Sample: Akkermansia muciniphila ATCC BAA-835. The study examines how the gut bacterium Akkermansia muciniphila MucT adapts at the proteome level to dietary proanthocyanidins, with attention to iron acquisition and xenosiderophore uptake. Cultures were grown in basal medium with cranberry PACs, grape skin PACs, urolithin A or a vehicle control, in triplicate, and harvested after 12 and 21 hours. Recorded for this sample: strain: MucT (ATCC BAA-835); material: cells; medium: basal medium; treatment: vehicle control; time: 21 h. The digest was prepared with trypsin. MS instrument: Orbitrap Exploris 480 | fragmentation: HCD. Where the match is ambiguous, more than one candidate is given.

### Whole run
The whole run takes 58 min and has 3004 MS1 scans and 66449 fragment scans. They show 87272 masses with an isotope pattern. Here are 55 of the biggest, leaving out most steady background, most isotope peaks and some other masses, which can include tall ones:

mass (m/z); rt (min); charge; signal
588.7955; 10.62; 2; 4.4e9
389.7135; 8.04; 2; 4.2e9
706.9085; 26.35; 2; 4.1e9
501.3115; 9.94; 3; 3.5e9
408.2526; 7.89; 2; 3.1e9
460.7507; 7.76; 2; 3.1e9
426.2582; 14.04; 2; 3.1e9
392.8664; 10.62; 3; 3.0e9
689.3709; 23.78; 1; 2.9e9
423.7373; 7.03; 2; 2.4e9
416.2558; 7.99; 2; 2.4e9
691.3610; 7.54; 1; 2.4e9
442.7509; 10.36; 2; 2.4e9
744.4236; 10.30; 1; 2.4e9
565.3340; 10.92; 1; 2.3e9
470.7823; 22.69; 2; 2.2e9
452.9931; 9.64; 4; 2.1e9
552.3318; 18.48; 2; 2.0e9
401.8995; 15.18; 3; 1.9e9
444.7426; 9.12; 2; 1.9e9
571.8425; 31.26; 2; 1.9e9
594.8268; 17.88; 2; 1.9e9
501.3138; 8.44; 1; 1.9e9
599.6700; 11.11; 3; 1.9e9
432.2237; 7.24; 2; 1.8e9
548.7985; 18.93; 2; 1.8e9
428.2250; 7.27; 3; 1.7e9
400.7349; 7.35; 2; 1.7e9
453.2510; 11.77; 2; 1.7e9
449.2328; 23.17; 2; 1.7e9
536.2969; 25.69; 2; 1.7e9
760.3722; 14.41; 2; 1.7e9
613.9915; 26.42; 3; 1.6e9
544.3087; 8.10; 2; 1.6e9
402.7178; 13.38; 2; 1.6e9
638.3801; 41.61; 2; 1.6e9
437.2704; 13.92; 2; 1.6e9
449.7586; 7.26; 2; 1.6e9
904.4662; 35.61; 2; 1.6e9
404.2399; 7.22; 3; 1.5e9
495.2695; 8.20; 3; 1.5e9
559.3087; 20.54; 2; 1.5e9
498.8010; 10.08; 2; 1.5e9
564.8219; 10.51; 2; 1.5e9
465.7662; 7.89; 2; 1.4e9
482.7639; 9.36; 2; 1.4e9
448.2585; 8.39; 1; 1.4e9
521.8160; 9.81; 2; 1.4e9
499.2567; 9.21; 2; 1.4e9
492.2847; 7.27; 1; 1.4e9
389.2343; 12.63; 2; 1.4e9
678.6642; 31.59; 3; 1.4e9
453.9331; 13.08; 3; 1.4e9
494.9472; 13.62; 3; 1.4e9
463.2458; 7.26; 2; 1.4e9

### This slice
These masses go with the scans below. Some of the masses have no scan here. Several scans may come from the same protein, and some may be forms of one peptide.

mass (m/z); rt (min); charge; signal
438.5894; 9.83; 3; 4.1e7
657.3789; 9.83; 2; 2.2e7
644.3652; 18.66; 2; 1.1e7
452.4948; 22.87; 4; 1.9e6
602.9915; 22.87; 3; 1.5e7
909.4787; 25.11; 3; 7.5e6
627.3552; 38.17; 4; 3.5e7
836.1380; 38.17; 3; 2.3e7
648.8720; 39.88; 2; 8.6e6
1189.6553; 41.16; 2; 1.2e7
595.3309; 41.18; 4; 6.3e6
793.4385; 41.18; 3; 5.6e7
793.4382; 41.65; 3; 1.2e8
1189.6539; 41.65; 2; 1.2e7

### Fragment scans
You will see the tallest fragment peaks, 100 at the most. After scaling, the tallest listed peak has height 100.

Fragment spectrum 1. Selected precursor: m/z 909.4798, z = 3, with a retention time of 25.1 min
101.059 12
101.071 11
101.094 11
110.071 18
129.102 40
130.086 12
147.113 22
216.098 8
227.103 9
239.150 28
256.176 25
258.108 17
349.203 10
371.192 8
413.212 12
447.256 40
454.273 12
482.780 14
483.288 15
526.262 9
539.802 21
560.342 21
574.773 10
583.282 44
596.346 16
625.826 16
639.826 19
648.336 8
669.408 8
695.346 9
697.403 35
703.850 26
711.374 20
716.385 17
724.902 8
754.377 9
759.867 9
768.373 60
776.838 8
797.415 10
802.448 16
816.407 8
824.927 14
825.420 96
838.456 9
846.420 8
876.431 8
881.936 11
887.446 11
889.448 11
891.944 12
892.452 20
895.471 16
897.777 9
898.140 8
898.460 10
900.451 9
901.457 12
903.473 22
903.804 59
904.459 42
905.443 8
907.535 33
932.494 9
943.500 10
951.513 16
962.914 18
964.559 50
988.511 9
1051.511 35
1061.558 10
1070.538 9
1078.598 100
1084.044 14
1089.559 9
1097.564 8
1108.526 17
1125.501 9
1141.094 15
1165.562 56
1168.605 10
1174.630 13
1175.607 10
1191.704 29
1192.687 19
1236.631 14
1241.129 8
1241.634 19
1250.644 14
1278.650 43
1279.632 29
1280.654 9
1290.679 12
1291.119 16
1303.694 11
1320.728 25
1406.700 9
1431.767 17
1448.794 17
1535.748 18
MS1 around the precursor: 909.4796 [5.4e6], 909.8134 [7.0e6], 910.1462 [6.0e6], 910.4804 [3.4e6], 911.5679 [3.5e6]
Matches: no reliable match

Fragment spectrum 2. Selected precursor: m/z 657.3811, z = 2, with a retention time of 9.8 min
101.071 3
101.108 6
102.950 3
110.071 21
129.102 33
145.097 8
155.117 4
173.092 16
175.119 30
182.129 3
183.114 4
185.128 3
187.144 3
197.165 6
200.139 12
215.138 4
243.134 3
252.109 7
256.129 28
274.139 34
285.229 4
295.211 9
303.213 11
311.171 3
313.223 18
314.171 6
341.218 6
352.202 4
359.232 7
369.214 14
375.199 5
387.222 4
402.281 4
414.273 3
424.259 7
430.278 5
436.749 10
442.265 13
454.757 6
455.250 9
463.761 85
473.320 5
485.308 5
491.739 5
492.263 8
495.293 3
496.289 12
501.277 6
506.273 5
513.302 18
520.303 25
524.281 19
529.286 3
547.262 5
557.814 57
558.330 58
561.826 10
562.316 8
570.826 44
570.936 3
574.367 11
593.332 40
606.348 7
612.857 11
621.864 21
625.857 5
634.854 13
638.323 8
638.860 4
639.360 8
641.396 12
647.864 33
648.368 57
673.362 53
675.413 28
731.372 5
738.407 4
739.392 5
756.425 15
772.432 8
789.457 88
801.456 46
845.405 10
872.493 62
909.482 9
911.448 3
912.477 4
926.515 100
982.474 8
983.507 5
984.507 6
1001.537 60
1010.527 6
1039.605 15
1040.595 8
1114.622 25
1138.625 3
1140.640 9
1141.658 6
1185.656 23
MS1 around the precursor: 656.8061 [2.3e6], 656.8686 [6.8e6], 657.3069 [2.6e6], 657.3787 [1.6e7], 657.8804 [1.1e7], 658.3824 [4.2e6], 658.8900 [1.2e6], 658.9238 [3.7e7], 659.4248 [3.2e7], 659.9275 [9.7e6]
Matches:
- KAIEAKDGAALRA: 99%
Source protein: Large ribosomal subunit protein bL20 (rplT, B2ULJ1)
Ions assigned:
ion	m/z
y4	430.278
y6 +GA	558.330
y7 +D	673.362
y8 +K	801.456
y9 +A	872.493
y9++	436.749
y10 +E	1001.537
y10++	501.277
y11 +I	1114.622
y11++	557.814
y12 +A	1185.656
y12++	593.332
b2 +KA	200.139
b3 +I	313.223
b4 +E	442.265
b5 +A	513.302
b6 +K	641.396
b7 +D	756.425
b12++	612.857
y10-NH3	984.507
y10-H2O++	492.263
b2-H2O	182.129
b2-NH3	183.114
b3-H2O	295.211
b4-H2O	424.259
b5-H2O	495.293
b7-H2O	738.407
b7-NH3	739.392
a1	101.108
a3	285.229
a4	414.273
a5	485.308
p-H2O++	648.368
int. AI	185.128
int. IE-CO	215.138
int. IE	243.134
int. AIE	314.171
Likely interfering peptide: AMQHNLQDAER [z=2] - y1 175.119, y3 375.199, y6 731.372, y7 845.405, y8 982.474

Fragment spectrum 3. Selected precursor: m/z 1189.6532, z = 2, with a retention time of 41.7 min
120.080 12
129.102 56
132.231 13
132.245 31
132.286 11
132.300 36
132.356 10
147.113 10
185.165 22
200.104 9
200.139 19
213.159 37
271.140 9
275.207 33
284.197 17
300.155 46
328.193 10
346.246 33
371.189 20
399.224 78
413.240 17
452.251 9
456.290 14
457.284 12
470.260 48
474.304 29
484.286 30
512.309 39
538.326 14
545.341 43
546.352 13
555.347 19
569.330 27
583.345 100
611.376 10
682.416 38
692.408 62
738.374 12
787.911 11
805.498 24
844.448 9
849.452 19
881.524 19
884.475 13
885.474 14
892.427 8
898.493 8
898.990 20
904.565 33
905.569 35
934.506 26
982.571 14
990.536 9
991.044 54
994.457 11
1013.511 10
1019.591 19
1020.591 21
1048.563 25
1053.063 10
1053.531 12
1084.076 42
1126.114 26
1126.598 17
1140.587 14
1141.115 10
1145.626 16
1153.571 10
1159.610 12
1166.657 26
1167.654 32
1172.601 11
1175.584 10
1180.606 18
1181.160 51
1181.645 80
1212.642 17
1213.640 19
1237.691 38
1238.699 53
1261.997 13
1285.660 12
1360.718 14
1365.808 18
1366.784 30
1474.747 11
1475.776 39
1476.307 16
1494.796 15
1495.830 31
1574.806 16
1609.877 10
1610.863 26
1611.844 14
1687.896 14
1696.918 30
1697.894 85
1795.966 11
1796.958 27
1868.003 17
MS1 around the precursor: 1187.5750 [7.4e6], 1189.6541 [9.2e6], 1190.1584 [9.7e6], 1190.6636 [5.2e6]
Matches:
- VLADLAVSDEKAFDVIFAQAKK: 99%
Source protein: Large ribosomal subunit protein bL20 (rplT, B2ULJ1)
Ions assigned:
ion	m/z
y1 +K	147.113
y2 +K	275.207
y3 +A	346.246
y4 +Q	474.304
y5 +A	545.341
y6 +F	692.408
y7 +I	805.498
y8 +V	904.565
y9 +D	1019.591
y10 +F	1166.657
y11 +A	1237.691
y12 +K	1365.808
y14 +DE	1609.877
y15 +S	1696.918
y16 +V	1795.966
y16++	898.493
y18++ +LA	990.536
b2 +VL	213.159
b3 +A	284.197
b4 +D	399.224
b5 +L	512.309
b6 +A	583.345
b7 +V	682.416
b9 +SD	884.475
b10 +E	1013.511
b12 +KA	1212.642
b14 +FD	1474.747
y1-H2O	129.102
y4-H2O	456.290
y4-NH3	457.284
a2	185.165
a6	555.347
int. AQA	271.140
int. LAD	300.155
int. LADL	413.240
immonium F	120.080
b9 isotope	885.474
y8 isotope	905.569
y9 isotope	1020.591
y10 isotope	1167.654
b12 isotope	1213.640
y11 isotope	1238.699

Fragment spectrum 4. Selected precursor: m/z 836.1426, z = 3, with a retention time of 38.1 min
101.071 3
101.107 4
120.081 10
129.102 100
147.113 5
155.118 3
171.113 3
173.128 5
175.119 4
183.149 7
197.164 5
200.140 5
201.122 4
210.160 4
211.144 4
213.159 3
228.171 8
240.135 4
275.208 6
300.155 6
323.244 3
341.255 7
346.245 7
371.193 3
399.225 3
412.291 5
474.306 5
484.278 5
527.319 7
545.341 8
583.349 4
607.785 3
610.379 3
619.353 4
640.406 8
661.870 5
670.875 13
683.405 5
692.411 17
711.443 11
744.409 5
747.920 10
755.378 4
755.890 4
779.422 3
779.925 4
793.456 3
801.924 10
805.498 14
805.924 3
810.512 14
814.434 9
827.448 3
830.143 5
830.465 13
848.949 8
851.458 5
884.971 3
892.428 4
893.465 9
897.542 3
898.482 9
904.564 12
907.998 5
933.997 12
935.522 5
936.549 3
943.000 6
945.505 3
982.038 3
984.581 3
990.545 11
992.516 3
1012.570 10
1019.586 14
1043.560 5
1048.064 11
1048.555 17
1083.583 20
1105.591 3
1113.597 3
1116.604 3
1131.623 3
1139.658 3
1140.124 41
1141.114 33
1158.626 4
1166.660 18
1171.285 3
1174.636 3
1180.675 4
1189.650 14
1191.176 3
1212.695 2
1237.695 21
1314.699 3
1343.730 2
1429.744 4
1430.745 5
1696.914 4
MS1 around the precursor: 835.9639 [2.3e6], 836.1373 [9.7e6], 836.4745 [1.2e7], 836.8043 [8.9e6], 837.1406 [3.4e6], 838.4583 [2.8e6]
Relative to scan 3, the neutral mass is about 128.11 Da heavier. Shared peaks include scan 3's y6, y7, y8, y9, y10, y11, y16++ and y18++. Moved by the same mass: that scan's b6 to 711.443 (b7 here), b7 to 810.512 (b8 here), b9 to 1012.570 (b10 here).
Matches:
- KVLADLAVSDEKAFDVIFAQAKK: 90%
Source protein: Large ribosomal subunit protein bL20 (rplT, B2ULJ1)
Ions assigned:
ion	m/z
y1 +K	147.113
y2 +K	275.208
y3 +A	346.245
y4 +Q	474.306
y5 +A	545.341
y6 +F	692.411
y7 +I	805.498
y8 +V	904.564
y9 +D	1019.586
y10 +F	1166.660
y11 +A	1237.695
y11++	619.353
y12++ +K	683.405
y13++ +E	747.920
y15++ +SD	848.949
y16++ +V	898.482
y17++ +A	933.997
y18++ +L	990.545
y19++ +D	1048.064
y20++ +A	1083.583
y21++ +L	1140.124
y22++ +V	1189.650
b2 +KV	228.171
b3 +L	341.255
b4 +A	412.291
b5 +D	527.319
b6 +L	640.406
b7 +A	711.443
b8 +V	810.512
b9 +S	897.542
b10 +D	1012.570
b13++ +EKA	670.875
b14++ +F	744.409
b15++ +D	801.924
b16++ +V	851.458
b17++ +I	907.998
b21++	1116.604
y1-H2O	129.102
y18-NH3++	982.038
b2-H2O	210.160
b2-NH3	211.144
b3-H2O	323.244
b13-H2O++	661.870
a1	101.107
p-H2O+++	830.143
p-NH3+++	830.465
int. AV	171.113
int. KA	200.140
int. VL	213.159
int. LAD	300.155
int. ADLA	371.193
int. VLAD	399.225
immonium Q	101.071
immonium F	120.081

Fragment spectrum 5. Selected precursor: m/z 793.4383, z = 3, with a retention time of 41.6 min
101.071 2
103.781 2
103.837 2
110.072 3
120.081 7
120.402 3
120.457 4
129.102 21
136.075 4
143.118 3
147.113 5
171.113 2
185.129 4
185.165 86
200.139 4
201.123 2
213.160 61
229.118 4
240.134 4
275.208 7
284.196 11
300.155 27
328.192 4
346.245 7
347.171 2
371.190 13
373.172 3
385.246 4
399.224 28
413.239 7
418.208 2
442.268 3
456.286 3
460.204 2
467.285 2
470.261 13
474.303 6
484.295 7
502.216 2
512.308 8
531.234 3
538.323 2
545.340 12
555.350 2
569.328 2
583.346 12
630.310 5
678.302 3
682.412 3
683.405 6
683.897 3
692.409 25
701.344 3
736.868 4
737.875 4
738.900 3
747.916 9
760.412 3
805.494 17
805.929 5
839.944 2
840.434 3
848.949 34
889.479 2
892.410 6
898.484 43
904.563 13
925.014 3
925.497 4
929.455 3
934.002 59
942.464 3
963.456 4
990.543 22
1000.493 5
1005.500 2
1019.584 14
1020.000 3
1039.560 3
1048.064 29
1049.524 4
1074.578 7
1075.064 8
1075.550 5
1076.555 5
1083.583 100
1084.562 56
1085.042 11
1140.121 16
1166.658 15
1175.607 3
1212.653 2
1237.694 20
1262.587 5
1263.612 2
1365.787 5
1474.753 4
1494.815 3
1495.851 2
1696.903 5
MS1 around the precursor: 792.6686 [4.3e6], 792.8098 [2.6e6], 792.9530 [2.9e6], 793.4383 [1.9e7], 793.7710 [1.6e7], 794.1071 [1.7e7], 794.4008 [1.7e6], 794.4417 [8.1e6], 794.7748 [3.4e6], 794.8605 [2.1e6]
The same neutral mass as scan 3, in a different charge state and at about the same time. The peaks in common include that scan's y8, y9, y10, y11, y12, y15, y16++ and y18++.
Matches:
- VLADLAVSDEKAFDVIFAQAKK: 99%
Source protein: Large ribosomal subunit protein bL20 (rplT, B2ULJ1)
Ions assigned:
ion	m/z
y1 +K	147.113
y2 +K	275.208
y3 +A	346.245
y4 +Q	474.303
y5 +A	545.340
y6 +F	692.409
y7 +I	805.494
y8 +V	904.563
y9 +D	1019.584
y10 +F	1166.658
y11 +A	1237.694
y12 +K	1365.787
y12++	683.405
y13++ +E	747.916
y15 +SD	1696.903
y15++	848.949
y16++ +V	898.484
y17++ +A	934.002
y18++ +L	990.543
y19++ +D	1048.064
y20++ +A	1083.583
y21++ +L	1140.121
y21+++	760.412
b2 +VL	213.160
b3 +A	284.196
b4 +D	399.224
b5 +L	512.308
b6 +A	583.346
b7 +V	682.412
b12	1212.653
b14 +FD	1474.753
b14++	737.875
y1-H2O	129.102
y15-H2O++	839.944
y15-NH3++	840.434
y16-H2O++	889.479
y17-NH3++	925.497
y20-H2O++	1074.578
y20-NH3++	1075.064
a2	185.165
a6	555.350
int. AV-CO	143.118
int. AV	171.113
int. LA	185.129
int. KA	200.139
int. DL-CO	201.123
int. DL	229.118
int. LAD	300.155
int. FAQ	347.171
int. ADLA	371.190
int. DEK	373.172
int. LADL	413.239
int. FAQA	418.208
int. SDEK	460.204
immonium Q	101.071
immonium F	120.081

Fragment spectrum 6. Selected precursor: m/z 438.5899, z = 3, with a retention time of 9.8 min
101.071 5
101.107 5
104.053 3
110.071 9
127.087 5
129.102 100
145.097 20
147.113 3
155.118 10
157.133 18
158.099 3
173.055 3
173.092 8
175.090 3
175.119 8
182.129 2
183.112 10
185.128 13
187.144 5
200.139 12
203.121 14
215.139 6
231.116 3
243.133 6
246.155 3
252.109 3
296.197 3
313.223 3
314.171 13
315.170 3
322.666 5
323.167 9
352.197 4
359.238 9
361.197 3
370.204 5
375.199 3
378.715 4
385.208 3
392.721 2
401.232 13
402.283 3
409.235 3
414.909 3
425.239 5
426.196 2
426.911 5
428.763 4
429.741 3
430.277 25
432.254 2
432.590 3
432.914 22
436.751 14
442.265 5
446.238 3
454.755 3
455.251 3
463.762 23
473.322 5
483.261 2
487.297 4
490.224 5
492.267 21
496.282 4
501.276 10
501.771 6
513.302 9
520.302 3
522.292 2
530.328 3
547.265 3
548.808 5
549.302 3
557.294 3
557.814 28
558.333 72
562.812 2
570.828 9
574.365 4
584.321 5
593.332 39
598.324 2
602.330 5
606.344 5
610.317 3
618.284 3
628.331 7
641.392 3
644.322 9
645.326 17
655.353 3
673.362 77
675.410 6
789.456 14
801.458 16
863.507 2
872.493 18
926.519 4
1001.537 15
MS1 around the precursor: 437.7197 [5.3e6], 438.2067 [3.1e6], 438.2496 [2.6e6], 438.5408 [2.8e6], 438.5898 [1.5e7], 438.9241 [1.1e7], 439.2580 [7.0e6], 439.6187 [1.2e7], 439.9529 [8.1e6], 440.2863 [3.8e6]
The same neutral mass as scan 2, at another charge and at about the same time. The peaks in common include scan 2's y7, y8, y9, y9++, y10, y10++, y11++ and y12++.
Matches:
- KAIEAKDGAALRA: 99%
Source protein: Large ribosomal subunit protein bL20 (rplT, B2ULJ1)
Ions assigned:
ion	m/z
y2 +RA	246.155
y3 +L	359.238
y4 +A	430.277
y6 +GA	558.333
y7 +D	673.362
y8 +K	801.458
y8++	401.232
y9 +A	872.493
y9++	436.751
y10 +E	1001.537
y10++	501.276
y11++ +I	557.814
y12++ +A	593.332
b2 +KA	200.139
b3 +I	313.223
b4 +E	442.265
b5 +A	513.302
b6 +K	641.392
b7++ +D	378.715
y7-H2O	655.353
y8-NH3++	392.721
y10-H2O++	492.267
y11-H2O++	548.808
y11-NH3++	549.302
y12-H2O++	584.321
b2-H2O	182.129
b2-NH3	183.112
b3-NH3	296.197
b4-NH3	425.239
b7-NH3++	370.204
a1	101.107
p-H2O+++	432.590
p-NH3+++	432.914
int. AI-CO	157.133
int. DG	173.055
int. AI	185.128
int. IE-CO	215.139
int. IE	243.133
int. AIE	314.171
int. AIEA	385.208

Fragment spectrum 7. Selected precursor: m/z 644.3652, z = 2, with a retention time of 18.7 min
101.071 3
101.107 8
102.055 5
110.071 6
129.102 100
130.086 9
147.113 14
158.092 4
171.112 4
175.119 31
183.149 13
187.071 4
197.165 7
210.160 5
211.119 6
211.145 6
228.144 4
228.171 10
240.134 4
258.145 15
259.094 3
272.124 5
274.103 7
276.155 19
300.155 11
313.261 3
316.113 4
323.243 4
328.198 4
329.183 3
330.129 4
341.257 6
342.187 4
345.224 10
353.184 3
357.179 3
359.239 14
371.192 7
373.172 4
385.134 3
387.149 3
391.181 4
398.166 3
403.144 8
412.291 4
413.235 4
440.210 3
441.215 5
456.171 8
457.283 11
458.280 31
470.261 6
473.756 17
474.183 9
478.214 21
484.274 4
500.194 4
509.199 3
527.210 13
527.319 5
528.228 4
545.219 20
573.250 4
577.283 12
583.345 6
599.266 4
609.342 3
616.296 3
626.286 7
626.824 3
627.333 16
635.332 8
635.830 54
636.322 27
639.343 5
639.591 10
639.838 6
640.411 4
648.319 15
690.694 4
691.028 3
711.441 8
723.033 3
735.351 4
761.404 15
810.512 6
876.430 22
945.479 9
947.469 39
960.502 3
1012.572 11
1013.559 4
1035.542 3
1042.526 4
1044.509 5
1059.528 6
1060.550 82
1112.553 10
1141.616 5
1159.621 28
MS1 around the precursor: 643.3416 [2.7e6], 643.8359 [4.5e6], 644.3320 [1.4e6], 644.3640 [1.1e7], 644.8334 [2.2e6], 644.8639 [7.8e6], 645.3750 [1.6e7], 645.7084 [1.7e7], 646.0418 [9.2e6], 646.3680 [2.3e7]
Relative to scan 4, this peptide measures about 1218.69 Da lighter. The peaks in common include that scan's b2, b3, b4, b5, b7, b8, b10 and y1.
Matches:
- KVLADLAVSDEK: 99%
Source protein: Large ribosomal subunit protein bL20 (rplT, B2ULJ1)
Ions assigned:
ion	m/z
y1 +K	147.113
y2 +E	276.155
y3 +D	391.181
y4 +S	478.214
y5 +V	577.283
y6 +A	648.319
y7 +L	761.404
y8 +D	876.430
y9 +A	947.469
y10 +L	1060.550
y11 +V	1159.621
b2 +KV	228.171
b3 +L	341.257
b4 +A	412.291
b5 +D	527.319
b7 +LA	711.441
b8 +V	810.512
b10 +SD	1012.572
b11 +E	1141.616
y1-H2O	129.102
y1-NH3	130.086
y2-H2O	258.145
y3-H2O	373.172
b2-H2O	210.160
b2-NH3	211.145
b3-H2O	323.243
a1	101.107
a3	313.261
int. LAD	300.155
int. ADLA	371.192
immonium E	102.055
Likely interfering peptide: ARNPILNSMDR [z=2] - y1 175.119, b2 228.144, b3 342.187, y6 735.351, y8 945.479, y9 1059.528, b10 1112.553

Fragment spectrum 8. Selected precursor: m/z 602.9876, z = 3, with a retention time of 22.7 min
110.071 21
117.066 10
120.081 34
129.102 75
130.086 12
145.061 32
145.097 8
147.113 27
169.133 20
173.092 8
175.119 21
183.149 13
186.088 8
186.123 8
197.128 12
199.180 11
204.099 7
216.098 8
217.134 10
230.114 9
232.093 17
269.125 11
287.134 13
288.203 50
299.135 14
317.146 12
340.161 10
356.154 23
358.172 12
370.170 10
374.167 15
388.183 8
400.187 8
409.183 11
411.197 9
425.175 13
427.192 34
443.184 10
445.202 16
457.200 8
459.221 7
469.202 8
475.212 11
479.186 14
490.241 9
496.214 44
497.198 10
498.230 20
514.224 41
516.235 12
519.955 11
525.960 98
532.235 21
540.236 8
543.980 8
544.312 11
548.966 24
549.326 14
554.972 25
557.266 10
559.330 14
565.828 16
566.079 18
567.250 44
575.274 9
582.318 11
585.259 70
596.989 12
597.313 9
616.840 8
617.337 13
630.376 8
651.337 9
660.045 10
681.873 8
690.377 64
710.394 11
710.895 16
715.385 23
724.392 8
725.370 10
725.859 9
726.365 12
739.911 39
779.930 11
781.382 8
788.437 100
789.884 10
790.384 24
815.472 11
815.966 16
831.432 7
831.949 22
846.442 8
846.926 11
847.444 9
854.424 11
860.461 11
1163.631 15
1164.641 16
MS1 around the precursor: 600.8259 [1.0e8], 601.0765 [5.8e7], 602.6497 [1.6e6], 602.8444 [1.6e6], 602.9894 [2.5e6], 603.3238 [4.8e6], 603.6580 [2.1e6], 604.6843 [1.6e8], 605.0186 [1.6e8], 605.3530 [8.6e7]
Matches:
- SGSPVFDKLRNEAMKK: 99%
Source protein: Thioredoxin family protein (Amuc_0852, B2UQF0)
Ions assigned:
ion	m/z
y1 +K	147.113
y9++	559.330
y10++ +D	616.840
y11++ +F	690.377
y12++ +V	739.911
y13++ +P	788.437
y13+++	525.960
y14++ +S	831.949
y14+++	554.972
y15++ +G	860.461
b2 +SG	145.061
b3 +S	232.093
y1-H2O	129.102
y1-NH3	130.086
y13-NH3++	779.930
b6-H2O	557.266
a2	117.066
a3	204.099
p-H2O+++	596.989
p-NH3+++	597.313
int. PVFD	459.221
immonium F	120.081
y10++ isotope	617.337
Likely interfering peptide: FPGKPLHPIAGKPLVQHVWER [z=4] - y1 175.119, y3 490.241, y5 726.365, y6 854.424, y9 1163.631

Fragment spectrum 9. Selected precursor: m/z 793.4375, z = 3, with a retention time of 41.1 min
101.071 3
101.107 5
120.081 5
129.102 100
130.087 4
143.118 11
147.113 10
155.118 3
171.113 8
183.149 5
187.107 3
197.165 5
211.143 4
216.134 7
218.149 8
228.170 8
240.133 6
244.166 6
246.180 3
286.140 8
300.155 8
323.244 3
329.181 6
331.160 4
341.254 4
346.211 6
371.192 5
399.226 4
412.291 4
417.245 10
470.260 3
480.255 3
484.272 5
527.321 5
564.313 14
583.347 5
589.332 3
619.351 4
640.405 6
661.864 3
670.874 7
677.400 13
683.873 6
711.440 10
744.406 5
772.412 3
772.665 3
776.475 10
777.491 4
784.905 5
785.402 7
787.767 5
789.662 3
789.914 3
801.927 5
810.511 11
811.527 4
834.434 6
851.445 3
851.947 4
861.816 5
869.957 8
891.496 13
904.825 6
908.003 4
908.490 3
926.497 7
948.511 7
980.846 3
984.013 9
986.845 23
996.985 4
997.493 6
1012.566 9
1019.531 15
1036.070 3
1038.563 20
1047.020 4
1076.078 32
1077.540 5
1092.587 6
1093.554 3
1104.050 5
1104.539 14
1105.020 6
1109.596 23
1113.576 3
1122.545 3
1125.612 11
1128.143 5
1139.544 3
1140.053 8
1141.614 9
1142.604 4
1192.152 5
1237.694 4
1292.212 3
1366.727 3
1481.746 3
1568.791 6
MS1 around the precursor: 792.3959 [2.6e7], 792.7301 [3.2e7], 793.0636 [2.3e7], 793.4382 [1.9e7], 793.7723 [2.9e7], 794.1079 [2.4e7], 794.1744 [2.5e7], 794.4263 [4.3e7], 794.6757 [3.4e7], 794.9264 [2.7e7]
Against scan 4, this peptide measures about 128.12 Da lighter. Shared peaks include that scan's b8, b10, b13++, b14++, b15++, b16++, b17++ and y1. Moved by the same mass, divided by the ion's charge: scan 4's y10 to 1038.563 (y9 here), y11 to 1109.596 (y10 here), y12++ to 619.351 (y11++ here), y13++ to 683.873 (y12++ here), y15++ to 784.905 (y14++ here).
Matches:
- KVLADLAVSDEKAFDVIFAQAK: 99%
Source protein: Large ribosomal subunit protein bL20 (rplT, B2ULJ1)
Ions assigned:
ion	m/z
y1 +K	147.113
y2 +A	218.149
y3 +Q	346.211
y4 +A	417.245
y5 +F	564.313
y6 +I	677.400
y7 +V	776.475
y8 +D	891.496
y9 +F	1038.563
y10 +A	1109.596
y11 +K	1237.694
y11++	619.351
y12 +E	1366.727
y12++	683.873
y13 +D	1481.746
y14 +S	1568.791
y14++	784.905
y15++ +V	834.434
y16++ +A	869.957
y17++ +L	926.497
y18++ +D	984.013
y19++ +A	1019.531
y20++ +L	1076.078
y21++ +V	1125.612
b2 +KV	228.170
b3 +L	341.254
b4 +A	412.291
b5 +D	527.321
b6 +L	640.405
b7 +A	711.440
b8 +V	810.511
b10 +SD	1012.566
b11 +E	1141.614
b13++ +KA	670.874
b14++ +F	744.406
b15++ +D	801.927
b16++ +V	851.445
b17++ +I	908.003
y1-H2O	129.102
y1-NH3	130.087
y3-NH3	329.181
y10-NH3	1092.587
b2-NH3	211.143
b3-H2O	323.244
b13-H2O++	661.864
a1	101.107
p-NH3+++	787.767
int. AV-CO	143.118
int. AV	171.113
int. VS	187.107
int. LAD	300.155
int. ADLA	371.192
int. VLAD	399.226
immonium Q	101.071
immonium F	120.081
y14++ isotope	785.402
b16++ isotope	851.947

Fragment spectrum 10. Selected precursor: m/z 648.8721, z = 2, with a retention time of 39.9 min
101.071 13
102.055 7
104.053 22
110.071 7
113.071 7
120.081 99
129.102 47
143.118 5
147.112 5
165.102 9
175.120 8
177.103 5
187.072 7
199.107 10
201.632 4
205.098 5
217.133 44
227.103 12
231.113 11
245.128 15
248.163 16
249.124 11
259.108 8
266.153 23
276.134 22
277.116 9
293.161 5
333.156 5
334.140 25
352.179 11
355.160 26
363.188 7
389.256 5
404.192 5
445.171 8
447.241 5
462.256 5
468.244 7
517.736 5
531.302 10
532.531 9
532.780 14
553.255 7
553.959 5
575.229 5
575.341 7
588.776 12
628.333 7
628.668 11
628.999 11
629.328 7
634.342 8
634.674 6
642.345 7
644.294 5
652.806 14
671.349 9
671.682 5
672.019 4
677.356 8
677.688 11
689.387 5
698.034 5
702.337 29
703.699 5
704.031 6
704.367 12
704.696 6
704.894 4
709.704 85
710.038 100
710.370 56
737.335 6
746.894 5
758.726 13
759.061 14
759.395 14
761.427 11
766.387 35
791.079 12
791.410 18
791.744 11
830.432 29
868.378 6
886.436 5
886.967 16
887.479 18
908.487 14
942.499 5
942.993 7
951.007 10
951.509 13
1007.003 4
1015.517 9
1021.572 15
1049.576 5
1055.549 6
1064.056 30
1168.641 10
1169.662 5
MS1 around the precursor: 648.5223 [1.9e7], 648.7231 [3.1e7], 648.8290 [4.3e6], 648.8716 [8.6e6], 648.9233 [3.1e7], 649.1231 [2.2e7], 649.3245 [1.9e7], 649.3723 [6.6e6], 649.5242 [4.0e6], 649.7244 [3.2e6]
Matches:
- KFIFWLVDTK: 90%
Source protein: Thioredoxin family protein (Amuc_0852, B2UQF0)
Ions assigned:
ion	m/z
y1 +K	147.112
y2 +T	248.163
y3 +D	363.188
y4 +V	462.256
y5 +L	575.341
y6 +W	761.427
y7 +F	908.487
y8 +I	1021.572
y9 +F	1168.641
b3 +KFI	389.256
b8	1049.576
y1-H2O	129.102
immonium F	120.081

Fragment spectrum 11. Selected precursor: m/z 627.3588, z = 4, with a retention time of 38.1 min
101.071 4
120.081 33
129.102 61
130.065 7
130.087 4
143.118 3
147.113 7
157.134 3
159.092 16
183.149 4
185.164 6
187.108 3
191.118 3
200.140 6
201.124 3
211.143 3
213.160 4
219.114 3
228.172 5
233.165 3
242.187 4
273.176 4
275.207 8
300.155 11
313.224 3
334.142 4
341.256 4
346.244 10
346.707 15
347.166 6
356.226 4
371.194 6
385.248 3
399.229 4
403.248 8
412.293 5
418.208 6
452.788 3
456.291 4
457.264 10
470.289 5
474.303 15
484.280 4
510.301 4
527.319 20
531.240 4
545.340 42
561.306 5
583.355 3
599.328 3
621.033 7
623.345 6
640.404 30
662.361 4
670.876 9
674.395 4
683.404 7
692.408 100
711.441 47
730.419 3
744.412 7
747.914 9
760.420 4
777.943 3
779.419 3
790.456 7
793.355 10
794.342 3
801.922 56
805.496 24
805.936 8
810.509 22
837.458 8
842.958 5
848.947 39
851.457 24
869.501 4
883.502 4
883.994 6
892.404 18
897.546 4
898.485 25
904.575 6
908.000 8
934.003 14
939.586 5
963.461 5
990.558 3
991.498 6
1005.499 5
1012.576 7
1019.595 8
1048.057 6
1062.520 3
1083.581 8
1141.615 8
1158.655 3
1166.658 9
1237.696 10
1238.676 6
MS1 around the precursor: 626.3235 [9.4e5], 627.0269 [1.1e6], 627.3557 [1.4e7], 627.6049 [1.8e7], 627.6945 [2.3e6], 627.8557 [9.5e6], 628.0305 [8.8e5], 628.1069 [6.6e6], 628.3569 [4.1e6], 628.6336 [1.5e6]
The same neutral mass as scan 4, in a different charge state and at about the same time. Shared peaks include that scan's y12++, y13++, y15++, y16++, y17++, y18++, y19++ and y20++.
Matches:
- KVLADLAVSDEKAFDVIFAQAKK: 90%
Source protein: Large ribosomal subunit protein bL20 (rplT, B2ULJ1)
Ions assigned:
ion	m/z
y1 +K	147.113
y2 +K	275.207
y3 +A	346.244
y4 +Q	474.303
y5 +A	545.340
y5++	273.176
y6 +F	692.408
y6++	346.707
y7 +I	805.496
y7++	403.248
y8 +V	904.575
y8++	452.788
y9 +D	1019.595
y9++	510.301
y10 +F	1166.658
y11 +A	1237.696
y12++ +K	683.404
y13++ +E	747.914
y15++ +SD	848.947
y16++ +V	898.485
y16+++	599.328
y17++ +A	934.003
y18++ +L	990.558
y19++ +D	1048.057
y20++ +A	1083.581
y21+++ +L	760.420
b2 +KV	228.172
b3 +L	341.256
b4 +A	412.293
b5 +D	527.319
b6 +L	640.404
b7 +A	711.441
b7++	356.226
b8 +V	810.509
b9 +S	897.546
b10 +D	1012.576
b11 +E	1141.615
b13++ +KA	670.876
b14++ +F	744.412
b15++ +D	801.922
b16++ +V	851.457
b17++ +I	908.000
y1-H2O	129.102
y1-NH3	130.087
y4-H2O	456.291
y12-H2O++	674.395
b2-NH3	211.143
b13-NH3++	662.361
b16-NH3++	842.958
int. VL-CO	185.164
int. VS	187.108
int. AF-CO	191.118
int. KA	200.140
int. VL	213.160
int. AF	219.114
int. LAD	300.155
int. AFD	334.142
int. ADLA	371.194
int. FAQA	418.208
immonium Q	101.071
immonium F	120.081

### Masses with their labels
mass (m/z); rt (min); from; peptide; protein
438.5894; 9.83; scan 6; KAIEAKDGAALRA; rplT
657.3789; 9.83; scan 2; KAIEAKDGAALRA; rplT
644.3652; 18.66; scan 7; KVLADLAVSDEK; rplT
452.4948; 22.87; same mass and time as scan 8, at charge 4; SGSPVFDKLRNEAMKK; Thioredoxin family protein (B2UQF0)
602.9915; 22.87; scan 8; SGSPVFDKLRNEAMKK; Thioredoxin family protein (B2UQF0)
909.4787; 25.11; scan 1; no label; -
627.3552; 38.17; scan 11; KVLADLAVSDEKAFDVIFAQAKK; rplT
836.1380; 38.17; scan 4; KVLADLAVSDEKAFDVIFAQAKK; rplT
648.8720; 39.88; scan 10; KFIFWLVDTK; Thioredoxin family protein (B2UQF0)
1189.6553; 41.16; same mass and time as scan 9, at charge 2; KVLADLAVSDEKAFDVIFAQAK; rplT
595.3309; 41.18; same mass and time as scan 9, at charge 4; KVLADLAVSDEKAFDVIFAQAK; rplT
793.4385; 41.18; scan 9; KVLADLAVSDEKAFDVIFAQAK; rplT
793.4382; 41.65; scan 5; VLADLAVSDEKAFDVIFAQAKK; rplT
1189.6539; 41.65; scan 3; VLADLAVSDEKAFDVIFAQAKK; rplT

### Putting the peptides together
- Scans 2, 3, 4, 5, 6, 7, 9 and 11: 5 peptides of Large ribosomal subunit protein bL20 (rplT, B2ULJ1). These scans cover residues 93-127 of its 127 residues.
- Scans 8 and 10: 2 peptides of Thioredoxin family protein (Amuc_0852, B2UQF0). These scans cover residues 45-60 and 97-106 of its 190 residues.